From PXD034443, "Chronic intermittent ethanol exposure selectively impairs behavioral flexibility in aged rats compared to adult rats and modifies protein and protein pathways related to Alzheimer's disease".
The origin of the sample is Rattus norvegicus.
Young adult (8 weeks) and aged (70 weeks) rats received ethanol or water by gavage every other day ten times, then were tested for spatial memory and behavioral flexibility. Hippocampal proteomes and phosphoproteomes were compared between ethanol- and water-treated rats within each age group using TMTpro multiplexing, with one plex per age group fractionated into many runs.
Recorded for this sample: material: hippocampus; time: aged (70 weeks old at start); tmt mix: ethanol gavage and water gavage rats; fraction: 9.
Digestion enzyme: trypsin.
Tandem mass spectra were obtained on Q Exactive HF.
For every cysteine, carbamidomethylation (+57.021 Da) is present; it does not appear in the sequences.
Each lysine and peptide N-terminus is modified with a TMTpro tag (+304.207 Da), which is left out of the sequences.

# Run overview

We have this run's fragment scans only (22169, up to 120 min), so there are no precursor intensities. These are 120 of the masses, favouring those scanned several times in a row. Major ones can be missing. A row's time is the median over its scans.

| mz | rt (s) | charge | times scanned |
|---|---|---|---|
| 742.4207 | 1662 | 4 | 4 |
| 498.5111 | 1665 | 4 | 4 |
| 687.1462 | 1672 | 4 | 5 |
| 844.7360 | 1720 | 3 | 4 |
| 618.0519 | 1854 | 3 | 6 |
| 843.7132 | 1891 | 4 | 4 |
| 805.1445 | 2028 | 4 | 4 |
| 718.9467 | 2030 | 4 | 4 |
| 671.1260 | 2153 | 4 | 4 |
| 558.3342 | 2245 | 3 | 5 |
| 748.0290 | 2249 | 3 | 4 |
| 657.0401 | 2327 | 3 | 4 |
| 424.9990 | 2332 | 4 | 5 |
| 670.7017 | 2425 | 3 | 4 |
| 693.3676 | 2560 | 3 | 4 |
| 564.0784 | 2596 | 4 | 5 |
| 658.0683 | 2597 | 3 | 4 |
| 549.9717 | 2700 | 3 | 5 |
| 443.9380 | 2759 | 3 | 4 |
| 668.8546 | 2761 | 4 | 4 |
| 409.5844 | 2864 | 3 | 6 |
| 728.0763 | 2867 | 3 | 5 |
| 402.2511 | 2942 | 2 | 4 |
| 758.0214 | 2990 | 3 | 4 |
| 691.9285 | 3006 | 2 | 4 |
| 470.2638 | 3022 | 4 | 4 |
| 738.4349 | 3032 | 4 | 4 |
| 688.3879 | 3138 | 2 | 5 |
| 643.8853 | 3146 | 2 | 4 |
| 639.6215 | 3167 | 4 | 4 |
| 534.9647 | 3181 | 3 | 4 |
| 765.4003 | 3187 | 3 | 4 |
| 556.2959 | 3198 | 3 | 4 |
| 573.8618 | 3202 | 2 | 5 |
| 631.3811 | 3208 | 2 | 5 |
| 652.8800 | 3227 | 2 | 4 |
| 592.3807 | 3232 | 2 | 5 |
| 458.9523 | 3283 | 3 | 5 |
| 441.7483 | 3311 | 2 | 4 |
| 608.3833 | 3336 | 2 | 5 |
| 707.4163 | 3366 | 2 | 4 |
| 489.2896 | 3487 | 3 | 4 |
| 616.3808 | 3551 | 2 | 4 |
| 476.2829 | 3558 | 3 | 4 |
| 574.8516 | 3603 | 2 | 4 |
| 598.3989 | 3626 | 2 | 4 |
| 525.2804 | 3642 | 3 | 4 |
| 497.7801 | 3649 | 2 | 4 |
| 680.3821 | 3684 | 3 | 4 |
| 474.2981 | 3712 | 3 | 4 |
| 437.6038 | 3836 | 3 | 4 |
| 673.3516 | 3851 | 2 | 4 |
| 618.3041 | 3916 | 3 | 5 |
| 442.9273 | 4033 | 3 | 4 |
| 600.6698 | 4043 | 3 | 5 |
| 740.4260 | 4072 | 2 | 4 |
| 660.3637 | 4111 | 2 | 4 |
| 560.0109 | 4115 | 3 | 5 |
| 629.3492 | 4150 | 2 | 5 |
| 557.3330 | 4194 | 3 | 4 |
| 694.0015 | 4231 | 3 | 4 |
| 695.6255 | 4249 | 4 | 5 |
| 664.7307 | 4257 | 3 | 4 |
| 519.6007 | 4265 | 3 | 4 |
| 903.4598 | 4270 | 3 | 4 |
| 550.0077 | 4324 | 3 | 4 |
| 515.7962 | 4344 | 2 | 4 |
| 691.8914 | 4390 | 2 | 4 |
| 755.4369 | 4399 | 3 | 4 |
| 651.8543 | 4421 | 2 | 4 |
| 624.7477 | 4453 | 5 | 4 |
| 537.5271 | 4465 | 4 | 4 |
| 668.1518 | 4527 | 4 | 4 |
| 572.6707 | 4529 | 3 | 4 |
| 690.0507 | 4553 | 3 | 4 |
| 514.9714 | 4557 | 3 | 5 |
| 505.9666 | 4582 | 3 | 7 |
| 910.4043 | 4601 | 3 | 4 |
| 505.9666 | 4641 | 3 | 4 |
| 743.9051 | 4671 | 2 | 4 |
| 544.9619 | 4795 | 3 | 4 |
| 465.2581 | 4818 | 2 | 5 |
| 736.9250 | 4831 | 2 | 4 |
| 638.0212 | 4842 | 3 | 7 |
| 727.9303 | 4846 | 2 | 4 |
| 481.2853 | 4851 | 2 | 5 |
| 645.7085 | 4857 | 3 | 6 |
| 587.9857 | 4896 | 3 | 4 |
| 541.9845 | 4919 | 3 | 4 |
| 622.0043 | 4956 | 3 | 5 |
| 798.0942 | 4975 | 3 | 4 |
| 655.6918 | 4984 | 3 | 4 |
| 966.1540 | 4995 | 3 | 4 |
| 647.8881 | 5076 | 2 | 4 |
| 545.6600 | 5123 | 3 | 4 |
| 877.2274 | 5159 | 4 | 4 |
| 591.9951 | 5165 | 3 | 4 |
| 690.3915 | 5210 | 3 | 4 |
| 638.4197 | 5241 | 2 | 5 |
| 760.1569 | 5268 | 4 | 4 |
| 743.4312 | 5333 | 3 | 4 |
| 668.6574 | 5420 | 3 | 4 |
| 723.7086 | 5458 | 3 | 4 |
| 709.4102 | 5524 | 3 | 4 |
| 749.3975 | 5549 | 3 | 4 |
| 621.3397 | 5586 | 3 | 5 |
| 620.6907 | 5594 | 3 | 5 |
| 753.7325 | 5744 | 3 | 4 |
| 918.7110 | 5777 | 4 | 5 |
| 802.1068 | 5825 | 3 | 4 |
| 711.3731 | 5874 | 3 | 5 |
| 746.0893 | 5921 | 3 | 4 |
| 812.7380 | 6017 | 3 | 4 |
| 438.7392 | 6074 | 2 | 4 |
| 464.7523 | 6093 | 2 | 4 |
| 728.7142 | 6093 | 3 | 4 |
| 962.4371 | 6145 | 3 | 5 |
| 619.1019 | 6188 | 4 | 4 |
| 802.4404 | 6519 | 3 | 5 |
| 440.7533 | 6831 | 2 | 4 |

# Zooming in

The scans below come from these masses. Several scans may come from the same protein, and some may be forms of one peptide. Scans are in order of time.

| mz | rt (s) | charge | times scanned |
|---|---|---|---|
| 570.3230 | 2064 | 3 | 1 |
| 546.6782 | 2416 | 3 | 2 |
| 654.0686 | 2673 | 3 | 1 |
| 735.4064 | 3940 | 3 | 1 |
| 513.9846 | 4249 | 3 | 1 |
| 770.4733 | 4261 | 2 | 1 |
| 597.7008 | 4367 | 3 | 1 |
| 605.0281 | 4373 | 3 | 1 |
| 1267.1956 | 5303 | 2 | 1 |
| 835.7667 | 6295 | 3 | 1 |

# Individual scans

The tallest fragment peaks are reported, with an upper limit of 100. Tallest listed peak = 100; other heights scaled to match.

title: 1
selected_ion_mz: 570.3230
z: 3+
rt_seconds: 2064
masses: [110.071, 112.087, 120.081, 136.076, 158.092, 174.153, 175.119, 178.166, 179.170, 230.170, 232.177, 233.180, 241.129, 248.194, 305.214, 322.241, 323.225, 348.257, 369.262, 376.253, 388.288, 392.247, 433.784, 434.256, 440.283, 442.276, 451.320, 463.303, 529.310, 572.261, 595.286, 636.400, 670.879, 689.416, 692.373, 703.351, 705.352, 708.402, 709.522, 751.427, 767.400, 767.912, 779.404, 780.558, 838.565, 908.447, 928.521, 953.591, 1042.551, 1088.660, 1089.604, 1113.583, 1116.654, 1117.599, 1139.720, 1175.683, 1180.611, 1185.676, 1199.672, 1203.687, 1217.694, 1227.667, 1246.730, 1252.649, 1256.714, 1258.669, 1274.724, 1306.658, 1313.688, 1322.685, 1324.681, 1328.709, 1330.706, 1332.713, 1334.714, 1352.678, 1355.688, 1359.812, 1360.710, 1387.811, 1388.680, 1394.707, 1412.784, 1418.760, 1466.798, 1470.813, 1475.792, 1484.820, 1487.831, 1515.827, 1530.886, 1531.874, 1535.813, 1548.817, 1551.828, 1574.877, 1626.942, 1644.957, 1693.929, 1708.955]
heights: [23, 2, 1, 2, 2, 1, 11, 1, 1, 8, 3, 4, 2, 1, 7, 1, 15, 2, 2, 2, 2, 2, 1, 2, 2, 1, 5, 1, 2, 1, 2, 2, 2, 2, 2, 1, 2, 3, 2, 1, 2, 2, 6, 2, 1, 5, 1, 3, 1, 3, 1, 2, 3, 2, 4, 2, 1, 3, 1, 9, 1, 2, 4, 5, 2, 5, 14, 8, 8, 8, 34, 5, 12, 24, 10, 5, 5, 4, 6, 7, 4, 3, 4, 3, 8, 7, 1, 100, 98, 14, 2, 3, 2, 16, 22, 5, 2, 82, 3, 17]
Proposed sequence: KESYSALM[Oxidation]R (fairly high, 90%)
Ions assigned:
112.09 R-NH3 immonium
136.08 Y immonium
158.09 y1-NH3
175.12 y1
305.21 cleaved tag
369.26 b1++
433.78 b2++
442.28 y4-CH4SO
529.31 y5-CH4SO
692.37 y6-CH4SO
709.52 a1
779.40 y7-CH4SO
838.57 a2
908.45 y8-CH4SO
953.59 b3
1088.66 a4
1116.65 b4
1185.68 b5-H2O
1203.69 b5
1246.73 a6
1256.71 b6-H2O
1274.72 b6
1359.81 a7
1387.81 b7
1708.96 precursor

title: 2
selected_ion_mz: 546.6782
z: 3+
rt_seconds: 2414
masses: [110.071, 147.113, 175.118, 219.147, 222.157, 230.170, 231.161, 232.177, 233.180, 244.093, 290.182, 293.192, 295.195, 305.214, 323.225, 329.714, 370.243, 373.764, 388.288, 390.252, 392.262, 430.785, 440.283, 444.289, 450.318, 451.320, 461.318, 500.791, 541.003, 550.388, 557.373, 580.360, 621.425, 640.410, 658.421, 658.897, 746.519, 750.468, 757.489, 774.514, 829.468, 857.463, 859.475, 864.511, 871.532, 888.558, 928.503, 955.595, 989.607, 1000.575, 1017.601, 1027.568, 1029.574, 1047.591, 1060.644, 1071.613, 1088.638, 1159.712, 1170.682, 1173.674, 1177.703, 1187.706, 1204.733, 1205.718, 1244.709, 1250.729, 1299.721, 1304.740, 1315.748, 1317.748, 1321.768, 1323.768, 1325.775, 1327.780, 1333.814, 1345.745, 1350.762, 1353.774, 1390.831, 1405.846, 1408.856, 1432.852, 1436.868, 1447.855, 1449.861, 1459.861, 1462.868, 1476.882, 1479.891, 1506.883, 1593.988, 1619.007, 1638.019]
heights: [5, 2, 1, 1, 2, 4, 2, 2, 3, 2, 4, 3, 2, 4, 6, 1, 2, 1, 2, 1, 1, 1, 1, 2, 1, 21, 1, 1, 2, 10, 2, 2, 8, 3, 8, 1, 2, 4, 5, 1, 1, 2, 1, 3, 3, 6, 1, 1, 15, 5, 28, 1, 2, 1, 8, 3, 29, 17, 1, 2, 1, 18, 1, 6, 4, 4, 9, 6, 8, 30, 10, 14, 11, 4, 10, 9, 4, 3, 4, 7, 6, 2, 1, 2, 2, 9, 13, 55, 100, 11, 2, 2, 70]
Proposed sequence: RLTVNEAVK (high, 99%)
Ions assigned:
231.16 b1++
305.21 cleaved tag
329.71 b3-NH3++
451.32 y1
461.32 b1
500.79 b6-NH3++
541.00 precursor-NH3+++
550.39 y2
557.37 b2-NH3
580.36 y8-H2O++
621.43 y3
658.42 b3-NH3
746.52 a4
750.47 y4
757.49 b4-NH3
774.51 b4
864.51 y5
871.53 b5-NH3
888.56 b5
989.61 a6
1000.58 b6-NH3
1017.60 b6
1047.59 y7-NH3
1060.64 a7
1071.61 b7-NH3
1088.64 b7
1159.71 a8
1170.68 b8-NH3
1177.70 y8
1187.71 b8
1638.02 precursor

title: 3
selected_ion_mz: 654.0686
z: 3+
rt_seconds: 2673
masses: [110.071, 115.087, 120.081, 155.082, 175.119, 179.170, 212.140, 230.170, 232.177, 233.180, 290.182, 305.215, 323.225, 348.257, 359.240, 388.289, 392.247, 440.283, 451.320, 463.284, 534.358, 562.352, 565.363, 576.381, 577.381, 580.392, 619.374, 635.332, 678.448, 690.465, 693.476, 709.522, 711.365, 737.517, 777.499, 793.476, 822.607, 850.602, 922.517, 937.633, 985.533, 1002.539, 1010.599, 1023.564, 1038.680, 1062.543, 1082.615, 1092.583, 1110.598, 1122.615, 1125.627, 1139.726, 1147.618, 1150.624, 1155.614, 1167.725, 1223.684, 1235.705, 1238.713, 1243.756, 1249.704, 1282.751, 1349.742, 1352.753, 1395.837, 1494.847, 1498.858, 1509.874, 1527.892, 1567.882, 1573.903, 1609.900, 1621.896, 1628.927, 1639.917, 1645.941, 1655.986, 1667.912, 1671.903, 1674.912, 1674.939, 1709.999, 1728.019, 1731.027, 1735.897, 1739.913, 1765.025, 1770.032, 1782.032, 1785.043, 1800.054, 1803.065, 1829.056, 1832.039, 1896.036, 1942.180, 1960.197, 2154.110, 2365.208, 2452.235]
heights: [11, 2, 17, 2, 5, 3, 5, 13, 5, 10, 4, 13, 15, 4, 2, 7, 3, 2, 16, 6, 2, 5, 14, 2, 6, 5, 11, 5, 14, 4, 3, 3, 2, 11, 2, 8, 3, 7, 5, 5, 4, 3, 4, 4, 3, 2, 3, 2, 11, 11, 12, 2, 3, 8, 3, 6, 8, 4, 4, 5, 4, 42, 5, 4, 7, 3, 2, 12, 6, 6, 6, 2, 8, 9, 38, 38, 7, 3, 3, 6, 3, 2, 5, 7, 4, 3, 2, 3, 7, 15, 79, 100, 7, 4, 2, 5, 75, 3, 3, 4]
Proposed sequence: KISTEDINK (high, 99%)
Ions assigned:
305.22 cleaved tag
451.32 y1
565.36 y2
678.45 y3
709.52 a1
737.52 b1
793.48 y4
822.61 a2
850.60 b2
922.52 y5
937.63 b3
1023.56 y6
1038.68 b4
1092.58 y7-H2O
1110.60 y7
1139.73 a5
1167.73 b5
1223.68 y8
1282.75 b6
1395.84 b7
1509.87 b8
1960.20 precursor

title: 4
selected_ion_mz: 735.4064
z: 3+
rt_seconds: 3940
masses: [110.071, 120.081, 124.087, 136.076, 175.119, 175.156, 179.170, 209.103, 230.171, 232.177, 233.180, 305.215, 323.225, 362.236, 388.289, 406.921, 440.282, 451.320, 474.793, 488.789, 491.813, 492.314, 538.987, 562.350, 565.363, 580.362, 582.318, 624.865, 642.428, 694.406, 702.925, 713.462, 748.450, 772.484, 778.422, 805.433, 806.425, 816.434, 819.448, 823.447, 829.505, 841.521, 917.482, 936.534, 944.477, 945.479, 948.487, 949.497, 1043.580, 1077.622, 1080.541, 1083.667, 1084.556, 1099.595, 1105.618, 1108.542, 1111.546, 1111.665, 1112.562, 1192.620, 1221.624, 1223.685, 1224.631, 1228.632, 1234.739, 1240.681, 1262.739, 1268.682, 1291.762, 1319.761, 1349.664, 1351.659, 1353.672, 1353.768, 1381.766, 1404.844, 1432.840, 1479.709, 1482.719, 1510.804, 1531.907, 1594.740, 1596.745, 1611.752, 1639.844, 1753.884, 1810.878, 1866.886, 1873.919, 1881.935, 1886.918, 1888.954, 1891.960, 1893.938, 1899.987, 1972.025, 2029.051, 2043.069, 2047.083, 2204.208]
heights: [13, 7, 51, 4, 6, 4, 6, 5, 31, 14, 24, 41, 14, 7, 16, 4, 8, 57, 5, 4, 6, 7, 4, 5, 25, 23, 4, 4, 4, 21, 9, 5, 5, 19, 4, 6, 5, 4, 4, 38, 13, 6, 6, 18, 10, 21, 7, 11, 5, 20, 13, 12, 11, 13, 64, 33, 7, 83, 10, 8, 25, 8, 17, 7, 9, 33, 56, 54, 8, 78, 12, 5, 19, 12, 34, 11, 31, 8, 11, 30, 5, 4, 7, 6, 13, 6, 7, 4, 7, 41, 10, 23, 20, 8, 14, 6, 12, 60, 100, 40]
Proposed sequence: not identified

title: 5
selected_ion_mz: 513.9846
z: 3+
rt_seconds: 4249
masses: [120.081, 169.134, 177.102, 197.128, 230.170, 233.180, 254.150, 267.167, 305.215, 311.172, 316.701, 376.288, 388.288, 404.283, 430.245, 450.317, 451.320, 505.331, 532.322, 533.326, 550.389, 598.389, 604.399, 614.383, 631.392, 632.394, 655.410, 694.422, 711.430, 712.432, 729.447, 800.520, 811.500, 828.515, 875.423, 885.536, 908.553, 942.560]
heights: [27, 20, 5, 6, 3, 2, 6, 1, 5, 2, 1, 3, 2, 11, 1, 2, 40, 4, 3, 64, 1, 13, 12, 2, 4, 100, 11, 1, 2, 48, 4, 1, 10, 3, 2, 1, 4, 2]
Proposed sequence: VEVPVGGFK (high, 99%)
Ions assigned:
120.08 F immonium
169.13 internal VP-CO
197.13 internal VP
254.15 internal PVG
305.22 cleaved tag
311.17 internal PVGG
376.29 a1
404.28 b1
451.32 y1
505.33 a2
533.33 b2
598.39 y2
604.40 a3
614.38 b3-H2O
632.39 b3
655.41 y3
694.42 y4-H2O
711.43 b4-H2O
712.43 y4
729.45 b4
800.52 a5
811.50 y5
828.52 b5
885.54 b6
908.55 y6
942.56 b7

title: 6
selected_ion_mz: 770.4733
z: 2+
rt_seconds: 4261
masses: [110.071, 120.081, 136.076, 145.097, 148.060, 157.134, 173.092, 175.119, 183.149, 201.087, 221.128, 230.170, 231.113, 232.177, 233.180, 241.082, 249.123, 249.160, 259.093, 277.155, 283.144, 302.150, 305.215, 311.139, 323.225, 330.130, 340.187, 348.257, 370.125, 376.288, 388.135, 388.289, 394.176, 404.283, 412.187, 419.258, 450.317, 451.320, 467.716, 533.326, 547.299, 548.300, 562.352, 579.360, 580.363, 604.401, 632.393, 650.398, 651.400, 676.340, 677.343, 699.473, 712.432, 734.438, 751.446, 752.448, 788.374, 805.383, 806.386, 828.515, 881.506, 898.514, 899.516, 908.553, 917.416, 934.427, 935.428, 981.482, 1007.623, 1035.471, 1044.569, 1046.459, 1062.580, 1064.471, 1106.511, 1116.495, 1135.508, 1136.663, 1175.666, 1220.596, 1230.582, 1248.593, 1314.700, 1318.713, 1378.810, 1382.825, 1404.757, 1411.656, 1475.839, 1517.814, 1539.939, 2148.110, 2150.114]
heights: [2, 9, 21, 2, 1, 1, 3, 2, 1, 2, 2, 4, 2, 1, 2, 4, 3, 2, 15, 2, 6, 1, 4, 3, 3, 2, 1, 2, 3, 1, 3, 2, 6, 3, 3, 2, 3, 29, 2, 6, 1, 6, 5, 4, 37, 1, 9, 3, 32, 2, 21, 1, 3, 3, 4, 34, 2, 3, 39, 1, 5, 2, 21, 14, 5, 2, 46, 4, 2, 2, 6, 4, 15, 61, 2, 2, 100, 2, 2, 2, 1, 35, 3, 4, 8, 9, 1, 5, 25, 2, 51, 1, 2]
The same neutral mass as scan 5, at another charge and at about the same time. The peaks in common include that scan's b1, b2, b3, b5, y1, y4 and y6.
Proposed sequence: VEVPVGGFK (fairly high, 90%)
Ions assigned:
120.08 F immonium
305.22 cleaved tag
376.29 a1
404.28 b1
451.32 y1
533.33 b2
604.40 a3
632.39 b3
712.43 y4
828.52 b5
908.55 y6
1007.62 y7
1136.66 y8
1539.94 precursor

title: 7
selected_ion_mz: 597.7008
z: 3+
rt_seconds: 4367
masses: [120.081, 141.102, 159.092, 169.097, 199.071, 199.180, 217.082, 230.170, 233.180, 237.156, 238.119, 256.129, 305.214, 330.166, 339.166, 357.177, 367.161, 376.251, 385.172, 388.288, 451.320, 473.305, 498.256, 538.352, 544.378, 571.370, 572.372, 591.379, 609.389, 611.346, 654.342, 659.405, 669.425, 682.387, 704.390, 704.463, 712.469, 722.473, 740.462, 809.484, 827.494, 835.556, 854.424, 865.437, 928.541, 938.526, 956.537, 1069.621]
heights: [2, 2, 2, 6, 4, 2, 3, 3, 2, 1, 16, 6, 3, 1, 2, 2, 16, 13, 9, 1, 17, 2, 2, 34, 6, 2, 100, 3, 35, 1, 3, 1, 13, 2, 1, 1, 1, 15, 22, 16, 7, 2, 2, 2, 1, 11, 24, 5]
Proposed sequence: APVPASELLASK (high, 99%)
Ions assigned:
141.10 internal PA-CO
169.10 internal PA
199.07 internal SE-H2O
217.08 internal SE
238.12 internal PAS-H2O
256.13 internal PAS
305.21 cleaved tag
330.17 internal SEL
376.25 b1
385.17 internal PASE
451.32 y1
473.31 b2
498.26 internal PASEL
538.35 y2
544.38 a3
572.37 b3
591.38 y3-H2O
609.39 y3
669.43 b4
704.46 y4-H2O
712.47 a5
722.47 y4
740.46 b5
809.48 b6-H2O
827.49 b6
835.56 y5
928.54 a7
938.53 b7-H2O
956.54 b7
1069.62 b8

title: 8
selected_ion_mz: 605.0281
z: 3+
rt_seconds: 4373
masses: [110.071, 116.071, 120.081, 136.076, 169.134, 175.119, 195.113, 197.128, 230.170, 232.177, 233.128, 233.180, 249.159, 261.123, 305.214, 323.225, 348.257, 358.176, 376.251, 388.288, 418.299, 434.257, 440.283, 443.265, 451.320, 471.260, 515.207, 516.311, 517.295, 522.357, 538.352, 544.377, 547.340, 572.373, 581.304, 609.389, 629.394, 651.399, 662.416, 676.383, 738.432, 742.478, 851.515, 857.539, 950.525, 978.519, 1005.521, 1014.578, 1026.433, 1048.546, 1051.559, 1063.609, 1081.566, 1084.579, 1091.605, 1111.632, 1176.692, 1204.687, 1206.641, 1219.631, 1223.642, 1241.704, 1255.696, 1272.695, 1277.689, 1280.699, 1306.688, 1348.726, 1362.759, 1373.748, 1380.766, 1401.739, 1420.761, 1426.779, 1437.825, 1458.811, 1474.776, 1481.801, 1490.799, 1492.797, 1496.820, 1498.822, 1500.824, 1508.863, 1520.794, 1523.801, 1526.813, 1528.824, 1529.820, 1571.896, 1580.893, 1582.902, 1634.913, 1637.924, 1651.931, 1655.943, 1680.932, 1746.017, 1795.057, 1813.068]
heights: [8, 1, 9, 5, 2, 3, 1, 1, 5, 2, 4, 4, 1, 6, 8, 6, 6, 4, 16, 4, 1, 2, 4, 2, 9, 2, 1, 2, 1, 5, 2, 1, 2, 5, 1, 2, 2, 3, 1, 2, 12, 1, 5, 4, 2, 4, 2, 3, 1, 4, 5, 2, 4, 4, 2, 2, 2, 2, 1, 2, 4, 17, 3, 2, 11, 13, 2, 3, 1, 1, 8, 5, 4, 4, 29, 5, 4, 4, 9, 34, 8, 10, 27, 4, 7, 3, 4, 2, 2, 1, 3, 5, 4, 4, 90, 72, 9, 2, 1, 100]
Proposed sequence: APVPASELLASK with a sodium ion in place of a proton (+21.982 Da); the site is not settled (low, 40%)
Ions assigned:
305.21 cleaved tag
348.26 a1
376.25 b1
451.32 y1
538.35 y2
544.38 a3
572.37 b3
609.39 y3
950.53 a7
978.52 b7
1063.61 a8
1091.61 b8
1176.69 a9
1204.69 b9
1241.70 y9
1362.76 b11
1437.83 y11
1813.07 precursor

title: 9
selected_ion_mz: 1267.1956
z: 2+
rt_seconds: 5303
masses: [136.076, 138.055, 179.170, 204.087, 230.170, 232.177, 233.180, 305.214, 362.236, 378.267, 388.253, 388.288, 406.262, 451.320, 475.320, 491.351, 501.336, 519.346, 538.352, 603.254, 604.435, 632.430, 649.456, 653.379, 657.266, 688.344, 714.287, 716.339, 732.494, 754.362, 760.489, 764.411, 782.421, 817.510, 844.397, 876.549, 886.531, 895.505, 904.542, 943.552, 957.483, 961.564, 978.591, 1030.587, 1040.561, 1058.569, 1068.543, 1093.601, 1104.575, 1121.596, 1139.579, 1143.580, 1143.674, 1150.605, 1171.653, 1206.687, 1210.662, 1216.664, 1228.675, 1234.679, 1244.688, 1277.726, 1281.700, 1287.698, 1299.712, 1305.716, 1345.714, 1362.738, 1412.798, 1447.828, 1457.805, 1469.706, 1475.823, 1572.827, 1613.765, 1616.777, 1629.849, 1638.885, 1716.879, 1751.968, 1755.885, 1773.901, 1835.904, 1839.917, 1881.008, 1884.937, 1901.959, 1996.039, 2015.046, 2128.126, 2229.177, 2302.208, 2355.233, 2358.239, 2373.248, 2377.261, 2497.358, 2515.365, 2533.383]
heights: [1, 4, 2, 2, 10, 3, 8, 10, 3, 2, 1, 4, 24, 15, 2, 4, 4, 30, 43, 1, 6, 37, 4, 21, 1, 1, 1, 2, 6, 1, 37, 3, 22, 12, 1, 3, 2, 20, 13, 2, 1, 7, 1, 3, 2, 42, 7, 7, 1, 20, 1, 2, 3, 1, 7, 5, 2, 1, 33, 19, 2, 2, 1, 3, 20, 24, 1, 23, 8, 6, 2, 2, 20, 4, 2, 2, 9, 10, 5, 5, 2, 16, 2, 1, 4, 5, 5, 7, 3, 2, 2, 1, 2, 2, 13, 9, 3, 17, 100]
Proposed sequence: TLLQGSGCLAGIYLEDSK (high, 99%)
Ions assigned:
136.08 Y immonium
305.21 cleaved tag
378.27 a1
406.26 b1
451.32 y1
491.35 a2
501.34 b2-H2O
519.35 b2
538.35 y2
604.44 a3
632.43 b3
653.38 y3
732.49 a4
760.49 b4
764.41 y4-H2O
782.42 y4
817.51 b5
876.55 a6
886.53 b6-H2O
895.51 y5
904.54 b6
943.55 b7-H2O
961.56 b7
1040.56 y6-H2O
1058.57 y6
1093.60 a8
1104.58 b8-NH3
1121.60 b8
1171.65 y7
1206.69 a9
1210.66 y8-H2O
1216.66 b9-H2O
1228.68 y8
1234.68 b9
1277.73 a10
1281.70 y9-H2O
1287.70 b10-H2O
1299.71 y9
1305.72 b10
1345.71 b11-NH3
1362.74 b11
1412.80 y10
1447.83 a12
1457.81 b12-H2O
1475.82 b12
1572.83 y11
1629.85 y12
1638.89 b13
1716.88 y13
1751.97 b14
1755.89 y14-H2O
1773.90 y14
1881.01 b15
1884.94 y15-NH3
1901.96 y15
1996.04 b16
2015.05 y16
2128.13 y17
2533.38 precursor

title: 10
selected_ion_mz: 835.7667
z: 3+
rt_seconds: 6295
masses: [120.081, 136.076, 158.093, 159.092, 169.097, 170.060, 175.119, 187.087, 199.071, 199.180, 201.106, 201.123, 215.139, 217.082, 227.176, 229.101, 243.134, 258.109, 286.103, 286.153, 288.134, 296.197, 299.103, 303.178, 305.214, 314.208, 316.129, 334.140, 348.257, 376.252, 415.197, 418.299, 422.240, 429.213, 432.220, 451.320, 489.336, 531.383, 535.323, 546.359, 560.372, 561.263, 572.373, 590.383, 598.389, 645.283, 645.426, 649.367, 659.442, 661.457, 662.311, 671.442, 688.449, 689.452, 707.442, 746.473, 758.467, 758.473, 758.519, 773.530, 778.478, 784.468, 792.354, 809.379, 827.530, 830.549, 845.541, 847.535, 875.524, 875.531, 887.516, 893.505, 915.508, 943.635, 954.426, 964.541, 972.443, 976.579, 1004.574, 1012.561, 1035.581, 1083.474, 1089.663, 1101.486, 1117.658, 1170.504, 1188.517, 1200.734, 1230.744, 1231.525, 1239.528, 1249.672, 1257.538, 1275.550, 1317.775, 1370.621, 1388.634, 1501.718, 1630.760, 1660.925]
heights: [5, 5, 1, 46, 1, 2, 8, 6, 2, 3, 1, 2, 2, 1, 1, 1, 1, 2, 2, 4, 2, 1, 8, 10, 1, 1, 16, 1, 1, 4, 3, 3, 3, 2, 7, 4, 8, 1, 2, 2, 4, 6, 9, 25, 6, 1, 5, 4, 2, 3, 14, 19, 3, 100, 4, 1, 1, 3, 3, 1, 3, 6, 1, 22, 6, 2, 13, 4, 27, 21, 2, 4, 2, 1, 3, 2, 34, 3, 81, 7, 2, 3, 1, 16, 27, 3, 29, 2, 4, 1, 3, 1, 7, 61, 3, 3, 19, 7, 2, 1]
Proposed sequence: ALTVWELISSEYFTEEQR (high, 99%)
Ions assigned:
120.08 F immonium
136.08 Y immonium
158.09 y1-NH3
159.09 W immonium
175.12 y1
199.07 internal SE-H2O
199.18 internal LI-CO
201.12 internal TV
215.14 internal LT
217.08 internal SE
227.18 internal LI
243.13 internal EL
258.11 internal EQ
286.15 y2-NH3
288.13 internal WE-CO
296.20 internal LTV-H2O
303.18 y2
305.21 cleaved tag
314.21 internal LTV
316.13 internal WE
348.26 a1
376.25 b1
415.20 y3-NH3
429.21 internal WEL
432.22 y3
489.34 b2
561.26 y4
572.37 b3-H2O
590.38 b3
645.28 y5-NH3
661.46 a4
662.31 y5
671.44 b4-H2O
689.45 b4
792.35 y6-NH3
809.38 y6
847.54 a5
875.53 b5
954.43 y7-H2O
972.44 y7
976.58 a6
1004.57 b6
1083.47 y8-H2O
1089.66 a7
1101.49 y8
1117.66 b7
1170.50 y9-H2O
1188.52 y9
1230.74 b8
1257.54 y10-H2O
1275.55 y10
1317.78 b9
1370.62 y11-H2O
1388.63 y11
1501.72 y12
1630.76 y13

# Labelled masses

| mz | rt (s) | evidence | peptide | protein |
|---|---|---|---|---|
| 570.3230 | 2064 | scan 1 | KESYSALM[Oxidation]R | Plec |
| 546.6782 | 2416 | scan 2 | RLTVNEAVK | Plec |
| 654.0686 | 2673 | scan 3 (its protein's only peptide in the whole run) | KISTEDINK | Cdk16 (rests on one peptide) |
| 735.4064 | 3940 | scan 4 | unknown | - |
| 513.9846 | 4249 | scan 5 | VEVPVGGFK | Plec |
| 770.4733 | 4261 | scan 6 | VEVPVGGFK | Plec |
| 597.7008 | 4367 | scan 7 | APVPASELLASK | Plec |
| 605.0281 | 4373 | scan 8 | APVPASELLASK and a sodium ion in place of a proton (+21.982 Da), position not fixed by the fragments (only a guess) | Plec, if the peptide is right |
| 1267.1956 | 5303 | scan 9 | TLLQGSGCLAGIYLEDSK | Plec |
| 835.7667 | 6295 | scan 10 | ALTVWELISSEYFTEEQR | Plec |

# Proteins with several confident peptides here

- Scans 1, 2, 5, 6, 7, 9 and 10: 6 peptides of Plectin (Plec, P30427). These scans cover residues 795-803, 2887-2895, 3379-3387, 3390-3407, 3450-3461 and 3489-3506 of its 4687 residues. Scan 8 may belong here too.